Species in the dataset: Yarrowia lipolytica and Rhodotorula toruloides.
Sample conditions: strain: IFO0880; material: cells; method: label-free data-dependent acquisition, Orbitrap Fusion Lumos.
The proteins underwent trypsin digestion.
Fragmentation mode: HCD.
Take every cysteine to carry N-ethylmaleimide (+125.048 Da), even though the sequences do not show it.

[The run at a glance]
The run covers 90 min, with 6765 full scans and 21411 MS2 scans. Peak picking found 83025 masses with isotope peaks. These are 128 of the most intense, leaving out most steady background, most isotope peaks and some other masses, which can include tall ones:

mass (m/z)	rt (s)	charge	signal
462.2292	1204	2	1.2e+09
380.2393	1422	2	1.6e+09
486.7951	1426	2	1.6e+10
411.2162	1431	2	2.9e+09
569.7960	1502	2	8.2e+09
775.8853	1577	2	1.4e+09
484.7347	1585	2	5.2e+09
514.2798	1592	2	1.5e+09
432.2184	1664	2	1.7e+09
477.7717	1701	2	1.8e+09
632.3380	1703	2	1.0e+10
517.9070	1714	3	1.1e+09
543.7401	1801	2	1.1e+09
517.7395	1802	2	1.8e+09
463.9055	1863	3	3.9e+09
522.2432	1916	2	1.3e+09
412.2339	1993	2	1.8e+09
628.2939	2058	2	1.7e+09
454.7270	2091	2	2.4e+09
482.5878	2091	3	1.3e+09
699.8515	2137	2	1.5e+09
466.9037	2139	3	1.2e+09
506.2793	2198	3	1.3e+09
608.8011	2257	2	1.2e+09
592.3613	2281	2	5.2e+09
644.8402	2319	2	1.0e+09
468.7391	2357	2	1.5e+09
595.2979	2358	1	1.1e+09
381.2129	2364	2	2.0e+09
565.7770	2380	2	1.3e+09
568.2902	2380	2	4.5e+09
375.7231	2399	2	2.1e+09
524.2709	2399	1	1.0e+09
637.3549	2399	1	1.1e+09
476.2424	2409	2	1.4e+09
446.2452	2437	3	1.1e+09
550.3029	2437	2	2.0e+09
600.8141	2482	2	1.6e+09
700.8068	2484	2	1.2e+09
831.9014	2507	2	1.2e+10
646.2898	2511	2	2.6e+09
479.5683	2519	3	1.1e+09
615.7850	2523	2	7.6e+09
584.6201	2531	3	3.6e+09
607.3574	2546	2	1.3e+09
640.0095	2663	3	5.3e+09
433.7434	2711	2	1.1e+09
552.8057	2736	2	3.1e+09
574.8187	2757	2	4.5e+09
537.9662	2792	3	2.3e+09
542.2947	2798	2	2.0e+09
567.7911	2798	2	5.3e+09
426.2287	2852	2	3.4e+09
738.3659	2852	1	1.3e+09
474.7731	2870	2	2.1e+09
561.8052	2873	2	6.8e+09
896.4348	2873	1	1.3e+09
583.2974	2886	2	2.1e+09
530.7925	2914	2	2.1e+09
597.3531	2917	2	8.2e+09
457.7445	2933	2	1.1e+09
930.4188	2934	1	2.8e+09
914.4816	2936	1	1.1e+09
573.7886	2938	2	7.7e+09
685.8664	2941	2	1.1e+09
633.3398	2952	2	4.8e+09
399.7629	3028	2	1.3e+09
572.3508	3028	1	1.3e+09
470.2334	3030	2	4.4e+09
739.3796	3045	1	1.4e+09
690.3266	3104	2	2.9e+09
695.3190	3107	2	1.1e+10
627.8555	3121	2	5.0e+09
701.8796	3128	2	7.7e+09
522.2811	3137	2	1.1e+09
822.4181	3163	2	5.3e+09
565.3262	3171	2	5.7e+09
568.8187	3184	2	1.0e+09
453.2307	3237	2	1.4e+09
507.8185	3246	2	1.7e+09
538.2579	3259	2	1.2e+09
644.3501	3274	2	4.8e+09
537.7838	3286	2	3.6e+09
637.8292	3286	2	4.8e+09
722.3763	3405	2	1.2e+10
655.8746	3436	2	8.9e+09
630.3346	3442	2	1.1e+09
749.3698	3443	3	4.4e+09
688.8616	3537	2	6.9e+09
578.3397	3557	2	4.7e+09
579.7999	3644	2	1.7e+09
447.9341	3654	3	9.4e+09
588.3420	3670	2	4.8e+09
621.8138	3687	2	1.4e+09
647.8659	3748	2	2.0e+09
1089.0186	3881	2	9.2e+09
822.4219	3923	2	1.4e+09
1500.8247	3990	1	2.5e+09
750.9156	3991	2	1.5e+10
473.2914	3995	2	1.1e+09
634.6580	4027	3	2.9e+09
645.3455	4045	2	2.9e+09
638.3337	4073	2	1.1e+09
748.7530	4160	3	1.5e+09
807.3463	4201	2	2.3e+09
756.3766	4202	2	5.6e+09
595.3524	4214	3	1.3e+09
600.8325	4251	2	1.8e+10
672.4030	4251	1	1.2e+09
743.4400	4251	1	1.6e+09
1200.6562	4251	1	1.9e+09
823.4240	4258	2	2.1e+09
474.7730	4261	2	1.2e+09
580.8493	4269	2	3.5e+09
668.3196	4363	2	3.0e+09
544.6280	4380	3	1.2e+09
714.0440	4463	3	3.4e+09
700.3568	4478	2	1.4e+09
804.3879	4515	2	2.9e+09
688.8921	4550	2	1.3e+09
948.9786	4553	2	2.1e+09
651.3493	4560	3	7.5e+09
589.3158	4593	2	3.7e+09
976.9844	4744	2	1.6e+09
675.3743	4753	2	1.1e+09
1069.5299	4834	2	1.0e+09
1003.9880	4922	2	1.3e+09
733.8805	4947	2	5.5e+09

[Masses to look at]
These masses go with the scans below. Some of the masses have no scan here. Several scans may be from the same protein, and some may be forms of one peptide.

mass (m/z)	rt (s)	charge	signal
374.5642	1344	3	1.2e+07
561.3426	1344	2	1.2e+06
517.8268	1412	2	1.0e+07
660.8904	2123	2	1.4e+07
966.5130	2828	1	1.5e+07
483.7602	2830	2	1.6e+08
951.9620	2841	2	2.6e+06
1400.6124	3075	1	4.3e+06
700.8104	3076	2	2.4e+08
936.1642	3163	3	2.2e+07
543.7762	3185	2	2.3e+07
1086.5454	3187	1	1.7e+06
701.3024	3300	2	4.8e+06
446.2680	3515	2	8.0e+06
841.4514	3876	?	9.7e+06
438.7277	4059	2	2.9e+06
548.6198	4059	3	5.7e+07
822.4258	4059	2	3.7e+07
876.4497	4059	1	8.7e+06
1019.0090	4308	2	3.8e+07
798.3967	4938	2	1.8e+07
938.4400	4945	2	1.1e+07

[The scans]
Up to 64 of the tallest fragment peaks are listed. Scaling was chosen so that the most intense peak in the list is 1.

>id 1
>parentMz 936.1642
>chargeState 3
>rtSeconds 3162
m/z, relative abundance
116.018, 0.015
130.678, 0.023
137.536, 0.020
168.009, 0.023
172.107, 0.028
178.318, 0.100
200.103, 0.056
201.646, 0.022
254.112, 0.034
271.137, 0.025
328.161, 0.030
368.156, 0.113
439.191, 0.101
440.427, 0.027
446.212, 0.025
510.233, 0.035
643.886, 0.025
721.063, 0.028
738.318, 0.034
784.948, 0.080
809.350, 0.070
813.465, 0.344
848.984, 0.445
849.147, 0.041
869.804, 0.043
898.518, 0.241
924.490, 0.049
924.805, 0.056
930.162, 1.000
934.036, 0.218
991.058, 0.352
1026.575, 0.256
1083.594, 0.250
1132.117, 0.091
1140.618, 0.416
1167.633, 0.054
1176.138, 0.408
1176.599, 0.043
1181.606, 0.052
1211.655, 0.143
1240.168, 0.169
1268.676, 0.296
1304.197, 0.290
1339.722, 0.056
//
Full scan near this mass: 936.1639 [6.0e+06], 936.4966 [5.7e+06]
Candidate sequences: {"QAAGGAANNANAVAGPANLRAPAAVAPPAPR": "near certain"}
Protein: BY PROTMAP: gi|647399992|emb|CDR45043.1| RHTO0S10e04456g1_1 [Rhodosporidium toruloides] (FGENESH: predicted gene_6.222, A0A0K3CCG6)
Annotated peaks: y3++ (172.11); b2+ (200.10); b3-NH3+ (254.11); b3+ (271.14); b4+ (328.16); b5-NH3+ (368.16); b6-NH3+ (439.19); b7-NH3+ (510.23); y13++ (643.89); b9-NH3+ (738.32); y16++ (784.95); b10-NH3+ (809.35); y17++ (813.47); y18++ (848.98); y29+++ (869.80); y19++ (898.52); precursor-H2O+++ (930.16); y20++ (934.04); y21++ (991.06); y22++ (1026.58); y23++ (1083.59); y24++ (1140.62); y25-NH3++ (1167.63); y25++ (1176.14); y26++ (1211.66); y27++ (1240.17); y28++ (1268.68); y29++ (1304.20); y30++ (1339.72)

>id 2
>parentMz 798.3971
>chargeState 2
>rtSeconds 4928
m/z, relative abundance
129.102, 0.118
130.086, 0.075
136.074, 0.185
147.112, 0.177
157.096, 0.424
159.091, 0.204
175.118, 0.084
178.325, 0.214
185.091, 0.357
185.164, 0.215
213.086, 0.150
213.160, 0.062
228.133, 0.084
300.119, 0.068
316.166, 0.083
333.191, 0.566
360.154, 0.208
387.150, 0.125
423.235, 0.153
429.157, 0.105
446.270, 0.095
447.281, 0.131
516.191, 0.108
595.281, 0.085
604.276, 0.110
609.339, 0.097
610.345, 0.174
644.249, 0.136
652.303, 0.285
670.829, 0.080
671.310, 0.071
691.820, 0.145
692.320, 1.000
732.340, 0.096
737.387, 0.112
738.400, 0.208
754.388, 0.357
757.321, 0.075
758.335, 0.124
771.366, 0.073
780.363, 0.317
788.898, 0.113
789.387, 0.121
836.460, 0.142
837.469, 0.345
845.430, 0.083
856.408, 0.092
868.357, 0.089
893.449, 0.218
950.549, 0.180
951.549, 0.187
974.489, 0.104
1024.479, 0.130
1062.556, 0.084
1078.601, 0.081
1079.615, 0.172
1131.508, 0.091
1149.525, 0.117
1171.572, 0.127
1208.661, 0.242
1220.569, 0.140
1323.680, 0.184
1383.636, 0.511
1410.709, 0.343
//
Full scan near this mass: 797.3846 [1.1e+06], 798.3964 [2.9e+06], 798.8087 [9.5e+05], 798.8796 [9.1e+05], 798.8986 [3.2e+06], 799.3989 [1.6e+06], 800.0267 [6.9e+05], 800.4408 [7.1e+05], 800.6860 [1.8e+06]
Candidate sequences: {"VIPDFMLQGGDFTR": "near certain"}
Protein: Peptidyl-prolyl cis-trans isomerase (Rt10032_c02g0744, A0A511K8Q7)
Annotated peaks: y1+ (175.12); a2+ (185.16); b2+ (213.16); int(PDF) (360.15); y3+ (423.24); y5+ (595.28); int(PDFML) (604.28); y6+ (652.30); y12++ (692.32); int(PDFMLQ) (732.34); y7+ (780.36); precursor-H2O++ (789.39); y8+ (893.45); y9+ (1024.48); y10+ (1171.57); y12+ (1383.64)

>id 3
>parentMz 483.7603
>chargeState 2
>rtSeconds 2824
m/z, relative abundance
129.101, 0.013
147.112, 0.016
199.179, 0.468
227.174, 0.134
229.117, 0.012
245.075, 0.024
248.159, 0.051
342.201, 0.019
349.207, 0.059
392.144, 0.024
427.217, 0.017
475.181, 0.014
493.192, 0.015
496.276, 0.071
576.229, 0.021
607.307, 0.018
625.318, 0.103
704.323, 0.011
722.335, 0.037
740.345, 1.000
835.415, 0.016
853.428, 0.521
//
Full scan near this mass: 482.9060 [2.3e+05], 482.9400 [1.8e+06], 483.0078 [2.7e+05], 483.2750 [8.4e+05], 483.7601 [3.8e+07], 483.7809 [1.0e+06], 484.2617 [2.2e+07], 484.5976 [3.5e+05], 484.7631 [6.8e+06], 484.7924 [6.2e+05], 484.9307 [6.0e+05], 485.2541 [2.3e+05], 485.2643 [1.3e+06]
Candidate sequences: {"ILDEFTTK": "near certain"}
Protein: Synaptobrevin homolog YKT6 (Rt10032_c07g3164, A0A511KFJ4)
Annotated peaks: y1-H2O+ (129.10); y1+ (147.11); a2+ (199.18); b2+ (227.17); int(LD) (229.12); int(DE) (245.08); y2+ (248.16); b3+ (342.20); y3+ (349.21); int(DEF) (392.14); y7++ (427.22); int(DEFT) (493.19); y4+ (496.28); y5-H2O+ (607.31); y5+ (625.32); y6-H2O+ (722.34); y6+ (740.35); y7-H2O+ (835.42); y7+ (853.43)

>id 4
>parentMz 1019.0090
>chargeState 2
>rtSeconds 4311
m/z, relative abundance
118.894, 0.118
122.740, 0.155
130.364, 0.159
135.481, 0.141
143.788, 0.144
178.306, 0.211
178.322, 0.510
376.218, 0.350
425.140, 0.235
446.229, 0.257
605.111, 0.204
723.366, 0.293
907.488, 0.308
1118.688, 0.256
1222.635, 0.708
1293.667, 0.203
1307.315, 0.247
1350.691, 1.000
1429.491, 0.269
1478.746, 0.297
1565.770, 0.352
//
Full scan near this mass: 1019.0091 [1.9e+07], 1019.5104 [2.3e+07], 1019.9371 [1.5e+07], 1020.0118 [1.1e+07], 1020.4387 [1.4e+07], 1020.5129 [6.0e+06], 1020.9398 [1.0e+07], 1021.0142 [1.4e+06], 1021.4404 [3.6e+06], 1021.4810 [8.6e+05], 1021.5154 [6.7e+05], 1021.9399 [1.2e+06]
Candidate sequences: {"VDIGSSQGASLDALAFEGATK": "very likely"}
Protein: Ribosomal RNA-processing protein 40 (FGENESH: predicted gene_2.30, A0A0K3C933)
Annotated peaks: y4+ (376.22); y7+ (723.37); y9+ (907.49); y12+ (1222.64); y13+ (1293.67); y14+ (1350.69); y15+ (1478.75); y16+ (1565.77)

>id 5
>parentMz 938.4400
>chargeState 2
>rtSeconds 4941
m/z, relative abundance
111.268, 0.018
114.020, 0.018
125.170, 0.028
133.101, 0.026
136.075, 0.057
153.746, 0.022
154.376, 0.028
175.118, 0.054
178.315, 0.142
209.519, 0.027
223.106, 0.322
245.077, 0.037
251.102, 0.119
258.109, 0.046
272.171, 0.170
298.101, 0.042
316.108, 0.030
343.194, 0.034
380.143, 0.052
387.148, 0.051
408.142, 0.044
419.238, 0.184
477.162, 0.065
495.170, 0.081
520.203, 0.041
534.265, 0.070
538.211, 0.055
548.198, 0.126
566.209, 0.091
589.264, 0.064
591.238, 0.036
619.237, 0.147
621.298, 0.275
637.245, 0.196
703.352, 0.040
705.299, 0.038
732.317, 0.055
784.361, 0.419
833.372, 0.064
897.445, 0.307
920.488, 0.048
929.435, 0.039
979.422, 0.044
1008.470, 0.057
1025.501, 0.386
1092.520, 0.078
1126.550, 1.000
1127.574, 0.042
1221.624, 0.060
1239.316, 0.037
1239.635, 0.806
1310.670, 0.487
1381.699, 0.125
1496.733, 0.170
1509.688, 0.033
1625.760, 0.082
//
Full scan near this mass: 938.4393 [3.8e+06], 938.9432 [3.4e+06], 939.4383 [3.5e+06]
Candidate sequences: {"SYEDAALTQLYSDFPR": "near certain"}
Protein: BY PROTMAP: gi|647399992|emb|CDR45043.1| RHTO0S10e04456g1_1 [Rhodosporidium toruloides] (FGENESH: predicted gene_6.222, A0A0K3CCG6)
Annotated peaks: immonium Y (136.08); y1+ (175.12); a2+ (223.11); int(ED) (245.08); b2+ (251.10); int(DAA) (258.11); y2+ (272.17); int(LTQ) (343.19); b3+ (380.14); int(EDAA) (387.15); y3+ (419.24); b4-H2O+ (477.16); b4+ (495.17); y4+ (534.27); a5+ (538.21); b5-H2O+ (548.20); b5+ (566.21); b6-H2O+ (619.24); y5+ (621.30); b6+ (637.25); b7-H2O+ (732.32); y6+ (784.36); b8-H2O+ (833.37); y7+ (897.45); precursor-H2O++ (929.44); y8-NH3+ (1008.47); y8+ (1025.50); b10+ (1092.52); y9+ (1126.55); y10-H2O+ (1221.62); y10+ (1239.64); y11+ (1310.67); y12+ (1381.70); y13+ (1496.73)

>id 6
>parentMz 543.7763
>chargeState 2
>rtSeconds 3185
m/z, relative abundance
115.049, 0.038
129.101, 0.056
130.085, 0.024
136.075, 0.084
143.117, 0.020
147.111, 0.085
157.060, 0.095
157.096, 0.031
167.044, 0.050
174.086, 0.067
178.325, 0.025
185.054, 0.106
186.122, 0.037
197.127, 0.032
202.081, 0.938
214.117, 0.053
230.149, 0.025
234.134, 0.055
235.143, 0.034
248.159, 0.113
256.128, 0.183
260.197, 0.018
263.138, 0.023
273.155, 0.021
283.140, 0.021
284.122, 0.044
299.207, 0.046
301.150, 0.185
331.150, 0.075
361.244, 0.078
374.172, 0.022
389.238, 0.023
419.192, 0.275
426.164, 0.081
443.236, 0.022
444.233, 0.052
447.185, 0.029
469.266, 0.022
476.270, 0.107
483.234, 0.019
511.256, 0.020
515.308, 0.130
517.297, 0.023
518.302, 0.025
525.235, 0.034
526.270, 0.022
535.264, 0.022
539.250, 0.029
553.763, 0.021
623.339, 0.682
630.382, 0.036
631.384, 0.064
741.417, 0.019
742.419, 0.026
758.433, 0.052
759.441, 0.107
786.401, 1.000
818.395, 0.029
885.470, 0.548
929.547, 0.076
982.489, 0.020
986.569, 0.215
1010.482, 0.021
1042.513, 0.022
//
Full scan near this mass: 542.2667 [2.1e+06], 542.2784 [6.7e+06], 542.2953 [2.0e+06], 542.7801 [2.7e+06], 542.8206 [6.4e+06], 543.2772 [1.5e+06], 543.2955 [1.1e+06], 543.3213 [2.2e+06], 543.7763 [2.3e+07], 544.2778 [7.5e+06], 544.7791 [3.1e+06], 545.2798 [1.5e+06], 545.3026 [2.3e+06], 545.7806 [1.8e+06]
Candidate sequences: {"SNVYFDITK": "near certain"}
Protein: Peptidyl-prolyl cis-trans isomerase (Rt10032_c02g0744, A0A511K8Q7)
Annotated peaks: y1-H2O+ (129.10); y1-NH3+ (130.09); immonium Y (136.08); y1+ (147.11); a2+ (174.09); b2-NH3+ (185.05); b2+ (202.08); y2-H2O+ (230.15); int(VY-CO) (235.14); y2+ (248.16); int(VY) (263.14); a3+ (273.16); b3-H2O+ (283.14); b3-NH3+ (284.12); b3+ (301.15); y3+ (361.24); int(YFD) (426.16); y7++ (443.24); b4-NH3+ (447.19); y4+ (476.27); int(VYFD) (525.24); precursor-NH3++ (535.26); int(YFDI) (539.25); y5+ (623.34); y6+ (786.40); y7+ (885.47); y8-NH3+ (982.49)
Probably co-isolated: VGGLQLQELK [z=2] - b2+ (157.10); b3+ (214.12); y2+ (260.20); y3+ (389.24); y4+ (517.30); y5+ (630.38); y6+ (758.43)

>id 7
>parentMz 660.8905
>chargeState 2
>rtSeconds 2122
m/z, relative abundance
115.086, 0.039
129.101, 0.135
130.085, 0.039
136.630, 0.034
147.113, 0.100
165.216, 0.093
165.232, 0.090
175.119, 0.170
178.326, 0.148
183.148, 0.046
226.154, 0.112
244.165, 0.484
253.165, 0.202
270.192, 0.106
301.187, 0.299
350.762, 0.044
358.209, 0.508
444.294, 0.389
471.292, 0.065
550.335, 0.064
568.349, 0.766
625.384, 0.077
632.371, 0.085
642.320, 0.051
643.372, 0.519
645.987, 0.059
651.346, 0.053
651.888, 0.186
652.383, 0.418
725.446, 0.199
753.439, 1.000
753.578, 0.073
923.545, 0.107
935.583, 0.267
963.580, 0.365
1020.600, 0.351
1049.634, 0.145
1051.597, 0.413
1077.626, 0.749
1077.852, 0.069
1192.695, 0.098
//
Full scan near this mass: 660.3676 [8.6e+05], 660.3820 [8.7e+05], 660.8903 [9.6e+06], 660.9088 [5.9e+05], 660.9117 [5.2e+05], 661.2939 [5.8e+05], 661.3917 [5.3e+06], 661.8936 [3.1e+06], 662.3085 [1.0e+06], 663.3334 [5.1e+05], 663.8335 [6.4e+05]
Candidate sequences: {"LRGAGIGQPLGGPK": "near certain"}
Protein: RHTO0S26e02058g1_1 (RHTO0S_26e02058g, A0A061BHI0)
Annotated peaks: y1-H2O+ (129.10); y1-NH3+ (130.09); y1+ (147.11); y2-H2O+ (226.15); y2+ (244.17); b2-NH3+ (253.17); b2+ (270.19); y3+ (301.19); y4+ (358.21); y5+ (471.29); b6-H2O+ (550.34); b6+ (568.35); b7+ (625.38); precursor-H2O++ (651.89); precursor-NH3++ (652.38); a8+ (725.45); b8+ (753.44); y10+ (923.55); a10+ (935.58); b10+ (963.58); b11+ (1020.60); y12+ (1051.60); b12+ (1077.63)

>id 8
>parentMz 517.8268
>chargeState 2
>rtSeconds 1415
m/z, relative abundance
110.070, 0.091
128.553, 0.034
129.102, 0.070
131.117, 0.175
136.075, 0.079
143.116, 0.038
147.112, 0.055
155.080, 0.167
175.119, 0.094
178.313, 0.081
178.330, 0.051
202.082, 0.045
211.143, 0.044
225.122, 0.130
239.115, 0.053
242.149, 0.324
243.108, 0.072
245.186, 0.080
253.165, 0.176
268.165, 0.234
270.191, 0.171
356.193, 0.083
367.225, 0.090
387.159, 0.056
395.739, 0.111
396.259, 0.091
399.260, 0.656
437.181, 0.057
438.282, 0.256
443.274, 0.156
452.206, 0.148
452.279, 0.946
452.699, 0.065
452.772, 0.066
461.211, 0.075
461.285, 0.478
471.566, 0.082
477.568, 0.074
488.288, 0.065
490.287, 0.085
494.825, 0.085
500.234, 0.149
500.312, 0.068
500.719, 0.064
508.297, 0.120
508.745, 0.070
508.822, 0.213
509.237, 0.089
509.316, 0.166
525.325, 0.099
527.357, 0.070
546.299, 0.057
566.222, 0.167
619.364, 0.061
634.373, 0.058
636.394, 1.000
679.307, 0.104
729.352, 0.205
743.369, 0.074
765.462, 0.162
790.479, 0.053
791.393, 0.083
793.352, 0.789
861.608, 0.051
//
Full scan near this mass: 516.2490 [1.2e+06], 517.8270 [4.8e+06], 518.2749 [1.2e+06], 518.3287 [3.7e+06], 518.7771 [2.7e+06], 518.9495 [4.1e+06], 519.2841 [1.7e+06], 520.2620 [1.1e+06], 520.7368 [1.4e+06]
Candidate sequences: {"LRHTKPGLL": "near certain"}
Protein: Peptidyl-prolyl cis-trans isomerase (Rt10032_c02g0744, A0A511K8Q7)
Annotated peaks: immonium H (110.07); int(PG) (155.08); int(HT) (239.12); y2+ (245.19); b2-NH3+ (253.17); int(PGL) (268.17); b2+ (270.19); b6++ (367.23); b7++ (395.74); int(KPGL) (396.26); y4+ (399.26); b8-H2O++ (443.27); b8++ (452.28); y8-NH3++ (452.77); y8++ (461.29); b4-H2O+ (490.29); b4+ (508.30); precursor-H2O++ (508.82); precursor-NH3++ (509.32); y5+ (527.36); b5-NH3+ (619.36); b5+ (636.39); y7+ (765.46); b7+ (790.48)

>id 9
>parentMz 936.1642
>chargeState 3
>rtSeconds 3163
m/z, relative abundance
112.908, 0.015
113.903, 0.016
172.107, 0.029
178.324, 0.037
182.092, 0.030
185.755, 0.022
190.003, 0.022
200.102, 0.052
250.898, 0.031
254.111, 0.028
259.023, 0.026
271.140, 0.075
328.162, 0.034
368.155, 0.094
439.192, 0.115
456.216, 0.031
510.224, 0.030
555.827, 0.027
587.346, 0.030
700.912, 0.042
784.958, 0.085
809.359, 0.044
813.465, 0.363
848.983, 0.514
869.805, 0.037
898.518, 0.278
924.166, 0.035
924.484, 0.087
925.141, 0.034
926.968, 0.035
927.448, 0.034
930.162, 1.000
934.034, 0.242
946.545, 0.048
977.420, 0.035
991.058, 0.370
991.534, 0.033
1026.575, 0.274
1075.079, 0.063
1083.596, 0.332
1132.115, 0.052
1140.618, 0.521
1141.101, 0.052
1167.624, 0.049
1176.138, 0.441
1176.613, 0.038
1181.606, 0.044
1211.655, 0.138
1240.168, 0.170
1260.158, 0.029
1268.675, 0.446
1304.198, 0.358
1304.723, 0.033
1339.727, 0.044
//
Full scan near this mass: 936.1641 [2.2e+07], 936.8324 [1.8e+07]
The same precursor as scan 1 and at about the same time. Recurring here: that scan's y23++, y24++, y25++, y26++, y27++, y28++, y29++ and y29+++.
Candidate sequences: {"QAAGGAANNANAVAGPANLRAPAAVAPPAPR": "near certain"}
Protein: BY PROTMAP: gi|647399992|emb|CDR45043.1| RHTO0S10e04456g1_1 [Rhodosporidium toruloides] (FGENESH: predicted gene_6.222, A0A0K3CCG6)
Annotated peaks: y3++ (172.11); b2-H2O+ (182.09); b2+ (200.10); b3-NH3+ (254.11); b3+ (271.14); b4+ (328.16); b5-NH3+ (368.16); b6-NH3+ (439.19); b6+ (456.22); y12++ (587.35); y14++ (700.91); y16++ (784.96); b10-NH3+ (809.36); y17++ (813.47); y18++ (848.98); y29+++ (869.81); y19++ (898.52); precursor-H2O+++ (930.16); y20++ (934.03); y10+ (946.55); y21++ (991.06); y22++ (1026.58); y23-NH3++ (1075.08); y23++ (1083.60); y24-NH3++ (1132.12); y24++ (1140.62); y25-NH3++ (1167.62); y25++ (1176.14); y26++ (1211.66); y27++ (1240.17); y28-NH3++ (1260.16); y28++ (1268.68); y29++ (1304.20)

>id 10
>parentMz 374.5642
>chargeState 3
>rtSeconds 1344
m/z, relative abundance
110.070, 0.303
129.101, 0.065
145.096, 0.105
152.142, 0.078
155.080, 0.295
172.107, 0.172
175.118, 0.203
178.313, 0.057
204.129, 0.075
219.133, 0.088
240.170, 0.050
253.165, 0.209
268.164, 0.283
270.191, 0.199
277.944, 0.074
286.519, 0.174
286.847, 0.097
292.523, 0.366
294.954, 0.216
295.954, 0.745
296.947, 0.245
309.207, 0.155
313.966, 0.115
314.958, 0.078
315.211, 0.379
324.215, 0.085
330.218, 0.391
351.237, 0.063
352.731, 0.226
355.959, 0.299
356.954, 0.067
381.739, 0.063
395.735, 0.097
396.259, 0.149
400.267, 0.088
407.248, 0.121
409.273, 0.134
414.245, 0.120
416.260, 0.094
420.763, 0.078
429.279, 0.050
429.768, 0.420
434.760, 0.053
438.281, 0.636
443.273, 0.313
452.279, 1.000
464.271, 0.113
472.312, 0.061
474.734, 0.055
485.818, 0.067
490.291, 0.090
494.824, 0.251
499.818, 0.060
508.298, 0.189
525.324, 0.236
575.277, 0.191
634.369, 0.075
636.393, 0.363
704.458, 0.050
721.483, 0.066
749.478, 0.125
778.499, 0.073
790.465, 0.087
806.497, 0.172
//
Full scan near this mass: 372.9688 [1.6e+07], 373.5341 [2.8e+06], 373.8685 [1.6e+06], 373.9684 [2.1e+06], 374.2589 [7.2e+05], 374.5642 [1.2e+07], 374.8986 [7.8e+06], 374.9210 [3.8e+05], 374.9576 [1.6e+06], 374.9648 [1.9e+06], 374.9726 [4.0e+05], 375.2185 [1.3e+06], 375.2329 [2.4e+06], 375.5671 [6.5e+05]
Against scan 8, this peptide measures about 87.03 Da heavier. Shared peaks include that scan's b2+, b4+, b5+, b7+, b7++ and b8++.
Candidate sequences: {"LRHTKPGLLS": "near certain"}
Protein: Peptidyl-prolyl cis-trans isomerase (Rt10032_c02g0744, A0A511K8Q7)
Annotated peaks: immonium H (110.07); b3++ (204.13); y2+ (219.13); b2-NH3+ (253.17); int(PGL) (268.16); b2+ (270.19); b7++ (395.74); int(KPGL) (396.26); b3+ (407.25); b8-H2O++ (443.27); b8++ (452.28); b4-H2O+ (490.29); b9-H2O++ (499.82); b4+ (508.30); b5+ (636.39); b7+ (790.47)

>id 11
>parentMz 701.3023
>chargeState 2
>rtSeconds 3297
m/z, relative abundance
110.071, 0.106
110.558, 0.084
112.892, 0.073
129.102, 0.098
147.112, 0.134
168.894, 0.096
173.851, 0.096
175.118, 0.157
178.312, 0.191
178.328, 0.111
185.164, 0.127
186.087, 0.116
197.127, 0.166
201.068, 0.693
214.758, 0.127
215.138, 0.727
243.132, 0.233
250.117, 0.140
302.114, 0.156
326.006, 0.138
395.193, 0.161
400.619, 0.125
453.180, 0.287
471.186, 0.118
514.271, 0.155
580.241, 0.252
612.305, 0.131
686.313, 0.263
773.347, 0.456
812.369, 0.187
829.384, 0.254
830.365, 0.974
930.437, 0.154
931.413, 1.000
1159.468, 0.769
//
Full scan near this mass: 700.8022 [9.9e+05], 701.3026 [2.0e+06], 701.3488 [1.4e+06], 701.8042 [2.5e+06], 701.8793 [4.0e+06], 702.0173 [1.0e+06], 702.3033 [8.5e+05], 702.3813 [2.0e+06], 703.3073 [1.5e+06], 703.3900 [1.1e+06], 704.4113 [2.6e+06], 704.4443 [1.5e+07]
Candidate sequences: {"ELCTGSN[+0.9840]GFGYK": "very likely"}
Protein: Peptidyl-prolyl cis-trans isomerase (Rt10032_c02g0744, A0A511K8Q7)
Annotated peaks: y1-H2O+ (129.10); y1+ (147.11); a2+ (215.14); b2+ (243.13); b3-H2O+ (453.18); b3+ (471.19); y4+ (514.27); y10++ (580.24); y6+ (686.31); y7+ (773.35); y8-H2O+ (812.37); y8+ (830.37); y9+ (931.41); y10+ (1159.47)

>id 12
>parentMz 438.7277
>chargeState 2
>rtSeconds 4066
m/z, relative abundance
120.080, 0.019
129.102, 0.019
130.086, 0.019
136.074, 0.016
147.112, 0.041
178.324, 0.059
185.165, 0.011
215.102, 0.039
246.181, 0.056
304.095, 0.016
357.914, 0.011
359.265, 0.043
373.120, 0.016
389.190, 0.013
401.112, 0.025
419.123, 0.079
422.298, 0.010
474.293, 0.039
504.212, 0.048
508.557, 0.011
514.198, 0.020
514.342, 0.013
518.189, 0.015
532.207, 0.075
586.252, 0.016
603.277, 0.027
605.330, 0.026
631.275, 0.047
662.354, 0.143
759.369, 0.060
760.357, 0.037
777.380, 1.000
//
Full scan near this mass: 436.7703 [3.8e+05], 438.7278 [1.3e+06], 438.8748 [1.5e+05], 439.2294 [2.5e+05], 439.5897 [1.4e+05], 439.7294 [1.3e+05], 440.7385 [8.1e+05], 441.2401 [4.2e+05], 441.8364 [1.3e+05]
Candidate sequences: {"VDGMDIVK": "near certain"}
Protein: Peptidyl-prolyl cis-trans isomerase (Rt10032_c02g0744, A0A511K8Q7)
Annotated peaks: y1-H2O+ (129.10); y1-NH3+ (130.09); y1+ (147.11); b2+ (215.10); y2+ (246.18); int(DGM) (304.10); y3+ (359.27); y7++ (389.19); int(DGMD) (419.12); y4+ (474.29); b5+ (518.19); a6+ (603.28); y5+ (605.33); b6+ (631.28); y6+ (662.35); y7-H2O+ (759.37); y7-NH3+ (760.36); y7+ (777.38)

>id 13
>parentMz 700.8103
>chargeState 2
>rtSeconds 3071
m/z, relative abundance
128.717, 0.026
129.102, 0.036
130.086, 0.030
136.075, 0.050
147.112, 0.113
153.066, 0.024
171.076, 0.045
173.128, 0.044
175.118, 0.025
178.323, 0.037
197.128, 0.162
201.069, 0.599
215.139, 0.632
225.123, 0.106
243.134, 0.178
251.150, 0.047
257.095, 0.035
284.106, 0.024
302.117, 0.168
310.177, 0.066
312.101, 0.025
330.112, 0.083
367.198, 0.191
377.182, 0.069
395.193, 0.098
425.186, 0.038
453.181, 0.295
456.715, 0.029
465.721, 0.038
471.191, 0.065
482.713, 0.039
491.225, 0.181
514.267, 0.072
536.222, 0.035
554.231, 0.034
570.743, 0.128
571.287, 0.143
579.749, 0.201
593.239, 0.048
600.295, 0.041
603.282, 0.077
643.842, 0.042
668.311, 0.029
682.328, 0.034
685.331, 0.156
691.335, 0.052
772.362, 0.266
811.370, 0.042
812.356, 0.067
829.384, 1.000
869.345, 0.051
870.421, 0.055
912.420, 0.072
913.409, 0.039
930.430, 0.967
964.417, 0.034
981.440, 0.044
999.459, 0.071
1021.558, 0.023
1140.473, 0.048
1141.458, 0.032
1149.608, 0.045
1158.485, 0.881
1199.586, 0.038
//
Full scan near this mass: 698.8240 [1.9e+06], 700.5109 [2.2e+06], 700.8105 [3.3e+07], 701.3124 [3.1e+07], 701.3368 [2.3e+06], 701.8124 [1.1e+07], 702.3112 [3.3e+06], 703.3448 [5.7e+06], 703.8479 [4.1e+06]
Against scan 11, this peptide measures about 0.98 Da lighter. Recurring here: that scan's b2+, b3+, y1+ and y4+. Shifted by that mass: that scan's y6+ to 685.33, y7+ to 772.36, y8+ to 829.38, y9+ to 930.43, y10+ to 1158.49.
Candidate sequences: {"ELCTGSNGFGYK": "near certain"}
Protein: Peptidyl-prolyl cis-trans isomerase (Rt10032_c02g0744, A0A511K8Q7)
Annotated peaks: y1-H2O+ (129.10); y1-NH3+ (130.09); immonium Y (136.08); y1+ (147.11); a2+ (215.14); b2-H2O+ (225.12); b2+ (243.13); int(CT-CO) (302.12); y2+ (310.18); int(CT-H2O) (312.10); int(CT) (330.11); y3+ (367.20); b3-H2O+ (453.18); y9-H2O++ (456.72); y9++ (465.72); b3+ (471.19); y4+ (514.27); b4-H2O+ (554.23); y10-H2O++ (570.74); y5+ (571.29); y10++ (579.75); y6-NH3+ (668.31); y6+ (685.33); y7+ (772.36); y8-H2O+ (811.37); y8-NH3+ (812.36); y8+ (829.38); b8-H2O+ (869.35); y9-H2O+ (912.42); y9-NH3+ (913.41); y9+ (930.43); y10-H2O+ (1140.47); y10-NH3+ (1141.46); y10+ (1158.49)

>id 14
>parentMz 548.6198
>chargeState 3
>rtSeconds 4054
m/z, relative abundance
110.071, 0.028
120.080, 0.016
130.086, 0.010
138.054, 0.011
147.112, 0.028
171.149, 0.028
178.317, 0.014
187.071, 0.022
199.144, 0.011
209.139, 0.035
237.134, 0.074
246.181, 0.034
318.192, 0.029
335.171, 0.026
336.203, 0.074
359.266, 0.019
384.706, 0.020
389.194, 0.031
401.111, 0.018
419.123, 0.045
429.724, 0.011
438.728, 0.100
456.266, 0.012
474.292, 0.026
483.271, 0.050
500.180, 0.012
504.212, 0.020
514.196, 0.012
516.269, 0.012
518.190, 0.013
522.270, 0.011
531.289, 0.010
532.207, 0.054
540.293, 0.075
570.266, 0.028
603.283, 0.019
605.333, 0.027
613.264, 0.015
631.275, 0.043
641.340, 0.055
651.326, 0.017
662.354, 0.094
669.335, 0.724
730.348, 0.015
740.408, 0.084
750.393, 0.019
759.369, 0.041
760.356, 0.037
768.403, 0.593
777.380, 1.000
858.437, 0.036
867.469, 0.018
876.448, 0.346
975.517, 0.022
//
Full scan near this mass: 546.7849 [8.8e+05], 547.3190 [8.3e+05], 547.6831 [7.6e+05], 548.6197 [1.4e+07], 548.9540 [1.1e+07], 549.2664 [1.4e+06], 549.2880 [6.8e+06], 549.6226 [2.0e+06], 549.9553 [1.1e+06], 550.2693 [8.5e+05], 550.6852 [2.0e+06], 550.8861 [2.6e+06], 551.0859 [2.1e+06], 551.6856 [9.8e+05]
Relative to scan 12, this peptide measures about 767.40 Da heavier. The two peak together, so the shorter may have broken off the longer in the ion source. Recurring here: that scan's y1+, y2+, y3+, y4+, y5+, y6+, y7+ and y7++.
Candidate sequences: {"HVVFGEVVDGMDIVK": "near certain"}
Protein: Peptidyl-prolyl cis-trans isomerase (Rt10032_c02g0744, A0A511K8Q7)
Annotated peaks: immonium H (110.07); immonium F (120.08); y1-NH3+ (130.09); y1+ (147.11); int(VV-CO) (171.15); int(GE) (187.07); int(VV) (199.14); a2+ (209.14); b2+ (237.13); y2+ (246.18); b3-H2O+ (318.19); b6++ (335.17); b3+ (336.20); y3+ (359.27); b7++ (384.71); y7++ (389.19); int(DGMD) (419.12); y8-H2O++ (429.72); y8++ (438.73); y4+ (474.29); b4+ (483.27); b5+ (540.29); y5+ (605.33); a6+ (641.34); b6-H2O+ (651.33); y6+ (662.35); b6+ (669.34); a7+ (740.41); b7-H2O+ (750.39); y7-H2O+ (759.37); y7-NH3+ (760.36); b7+ (768.40); y7+ (777.38); y8-H2O+ (858.44); b8+ (867.47); y8+ (876.45); y9+ (975.52)

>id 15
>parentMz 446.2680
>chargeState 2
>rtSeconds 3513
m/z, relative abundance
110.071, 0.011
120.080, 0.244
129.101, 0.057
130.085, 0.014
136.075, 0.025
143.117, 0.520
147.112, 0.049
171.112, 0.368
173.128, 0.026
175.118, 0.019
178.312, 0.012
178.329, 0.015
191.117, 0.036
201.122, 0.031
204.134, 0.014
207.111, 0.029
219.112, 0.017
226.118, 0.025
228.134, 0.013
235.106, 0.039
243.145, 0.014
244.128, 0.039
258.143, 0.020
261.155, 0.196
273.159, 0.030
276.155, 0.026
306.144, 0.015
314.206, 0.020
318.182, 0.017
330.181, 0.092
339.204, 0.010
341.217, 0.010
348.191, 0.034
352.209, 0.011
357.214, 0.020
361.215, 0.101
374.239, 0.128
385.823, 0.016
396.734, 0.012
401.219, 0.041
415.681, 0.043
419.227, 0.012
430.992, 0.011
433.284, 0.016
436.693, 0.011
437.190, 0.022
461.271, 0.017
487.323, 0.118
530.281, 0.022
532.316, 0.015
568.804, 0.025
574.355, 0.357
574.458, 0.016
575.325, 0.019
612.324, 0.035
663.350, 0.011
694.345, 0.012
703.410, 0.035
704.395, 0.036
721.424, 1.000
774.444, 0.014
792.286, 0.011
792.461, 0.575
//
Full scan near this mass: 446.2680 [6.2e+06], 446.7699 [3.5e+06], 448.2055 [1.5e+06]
Candidate sequences: {"VAFSLLNK": "near certain"}
Protein: Synaptobrevin homolog YKT6 (Rt10032_c07g3164, A0A511KFJ4)
Annotated peaks: immonium F (120.08); y1-H2O+ (129.10); y1-NH3+ (130.09); a2+ (143.12); y1+ (147.11); b2+ (171.11); int(SL-CO) (173.13); int(AF-CO) (191.12); int(SL) (201.12); int(FS-CO) (207.11); int(AF) (219.11); int(LN) (228.13); int(FS) (235.11); y2-H2O+ (243.15); y2-NH3+ (244.13); y2+ (261.16); int(AFS) (306.14); int(SLL) (314.21); b3+ (318.18); int(FSL-H2O) (330.18); int(LLN) (341.22); int(FSL) (348.19); y6-H2O++ (352.21); y3-NH3+ (357.21); y6++ (361.22); y3+ (374.24); y7++ (396.73); int(AFSL) (419.23); int(FSLL) (461.27); y4+ (487.32); y5+ (574.36); y6-H2O+ (703.41); y6-NH3+ (704.40); y6+ (721.42); y7-H2O+ (774.44); y7+ (792.46)

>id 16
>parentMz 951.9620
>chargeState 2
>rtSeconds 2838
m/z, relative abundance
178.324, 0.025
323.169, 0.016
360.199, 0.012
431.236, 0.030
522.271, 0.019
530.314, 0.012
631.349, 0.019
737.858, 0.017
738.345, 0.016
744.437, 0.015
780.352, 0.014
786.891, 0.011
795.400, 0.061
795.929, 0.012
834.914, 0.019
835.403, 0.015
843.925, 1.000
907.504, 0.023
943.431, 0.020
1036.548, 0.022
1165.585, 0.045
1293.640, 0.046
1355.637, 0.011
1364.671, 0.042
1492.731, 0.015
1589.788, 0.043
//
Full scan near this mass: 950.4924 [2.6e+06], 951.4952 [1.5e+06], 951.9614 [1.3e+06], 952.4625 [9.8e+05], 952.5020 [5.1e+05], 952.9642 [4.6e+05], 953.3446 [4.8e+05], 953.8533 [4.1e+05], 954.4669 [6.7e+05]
Candidate sequences: {"TDPPQAQEEYITVAGQR": "near certain"}
Protein: Palmitoyltransferase (RHTO0S_13e02014g, A0A061BBT1)
Annotated peaks: int(PPQ) (323.17); y3+ (360.20); y4+ (431.24); int(PPQAQ) (522.27); y6+ (631.35); y13-H2O++ (737.86); b7+ (738.35); y7+ (744.44); y14-NH3++ (786.89); y14++ (795.40); y15-H2O++ (834.91); y15-NH3++ (835.40); y15++ (843.93); y8+ (907.50); y9+ (1036.55); y10+ (1165.59); y11+ (1293.64); y12+ (1364.67); y13+ (1492.73); y14+ (1589.79)

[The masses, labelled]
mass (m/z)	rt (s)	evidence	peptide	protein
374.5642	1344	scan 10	LRHTKPGLLS	Peptidyl-prolyl cis-trans isomerase (A0A511K8Q7)
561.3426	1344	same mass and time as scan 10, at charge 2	LRHTKPGLLS	Peptidyl-prolyl cis-trans isomerase (A0A511K8Q7)
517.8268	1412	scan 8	LRHTKPGLL	Peptidyl-prolyl cis-trans isomerase (A0A511K8Q7)
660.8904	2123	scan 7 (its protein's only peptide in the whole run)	LRGAGIGQPLGGPK	RHTO0S26e02058g1_1 (A0A061BHI0) (rests on one peptide)
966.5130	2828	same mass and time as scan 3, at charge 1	ILDEFTTK	Synaptobrevin homolog YKT6 (A0A511KFJ4)
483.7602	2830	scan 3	ILDEFTTK	Synaptobrevin homolog YKT6 (A0A511KFJ4)
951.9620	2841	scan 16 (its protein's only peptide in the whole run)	TDPPQAQEEYITVAGQR	Palmitoyltransferase (A0A061BBT1) (rests on one peptide)
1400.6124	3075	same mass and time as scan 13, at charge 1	ELCTGSNGFGYK	Peptidyl-prolyl cis-trans isomerase (A0A511K8Q7)
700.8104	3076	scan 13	ELCTGSNGFGYK	Peptidyl-prolyl cis-trans isomerase (A0A511K8Q7)
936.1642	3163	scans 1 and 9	QAAGGAANNANAVAGPANLRAPAAVAPPAPR	BY PROTMAP: gi|647399992|emb|CDR45043.1| RHTO0S10e04456g1_1 [Rhodosporidium toruloides] (A0A0K3CCG6)
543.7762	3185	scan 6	SNVYFDITK	Peptidyl-prolyl cis-trans isomerase (A0A511K8Q7)
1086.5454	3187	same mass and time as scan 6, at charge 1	SNVYFDITK	Peptidyl-prolyl cis-trans isomerase (A0A511K8Q7)
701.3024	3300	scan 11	ELCTGSN[+0.9840]GFGYK	Peptidyl-prolyl cis-trans isomerase (A0A511K8Q7)
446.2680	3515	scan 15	VAFSLLNK	Synaptobrevin homolog YKT6 (A0A511KFJ4)
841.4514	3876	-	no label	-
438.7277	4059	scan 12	VDGMDIVK	Peptidyl-prolyl cis-trans isomerase (A0A511K8Q7)
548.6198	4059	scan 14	HVVFGEVVDGMDIVK	Peptidyl-prolyl cis-trans isomerase (A0A511K8Q7)
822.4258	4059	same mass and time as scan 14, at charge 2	HVVFGEVVDGMDIVK	Peptidyl-prolyl cis-trans isomerase (A0A511K8Q7)
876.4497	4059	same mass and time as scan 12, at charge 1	VDGMDIVK	Peptidyl-prolyl cis-trans isomerase (A0A511K8Q7)
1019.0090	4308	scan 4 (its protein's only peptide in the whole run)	VDIGSSQGASLDALAFEGATK	Ribosomal RNA-processing protein 40 (A0A0K3C933) (rests on one peptide)
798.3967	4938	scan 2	VIPDFMLQGGDFTR	Peptidyl-prolyl cis-trans isomerase (A0A511K8Q7)
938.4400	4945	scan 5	SYEDAALTQLYSDFPR	BY PROTMAP: gi|647399992|emb|CDR45043.1| RHTO0S10e04456g1_1 [Rhodosporidium toruloides] (A0A0K3CCG6)

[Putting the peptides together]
- Scans 1, 5 and 9: 2 peptides of BY PROTMAP: gi|647399992|emb|CDR45043.1| RHTO0S10e04456g1_1 [Rhodosporidium toruloides] (FGENESH: predicted gene_6.222, A0A0K3CCG6). These scans cover residues 226-241 and 631-661 of its 746 residues.
- Scans 2, 6, 8, 10, 11, 12, 13 and 14: 7 peptides of Peptidyl-prolyl cis-trans isomerase (Rt10032_c02g0744, A0A511K8Q7). These scans cover residues 16-24, 50-61, 68-81, 102-111 and 138-152 of its 177 residues.
- Scans 3 and 15: 2 peptides of Synaptobrevin homolog YKT6 (Rt10032_c07g3164, A0A511KFJ4). These scans cover residues 95-110 of its 218 residues.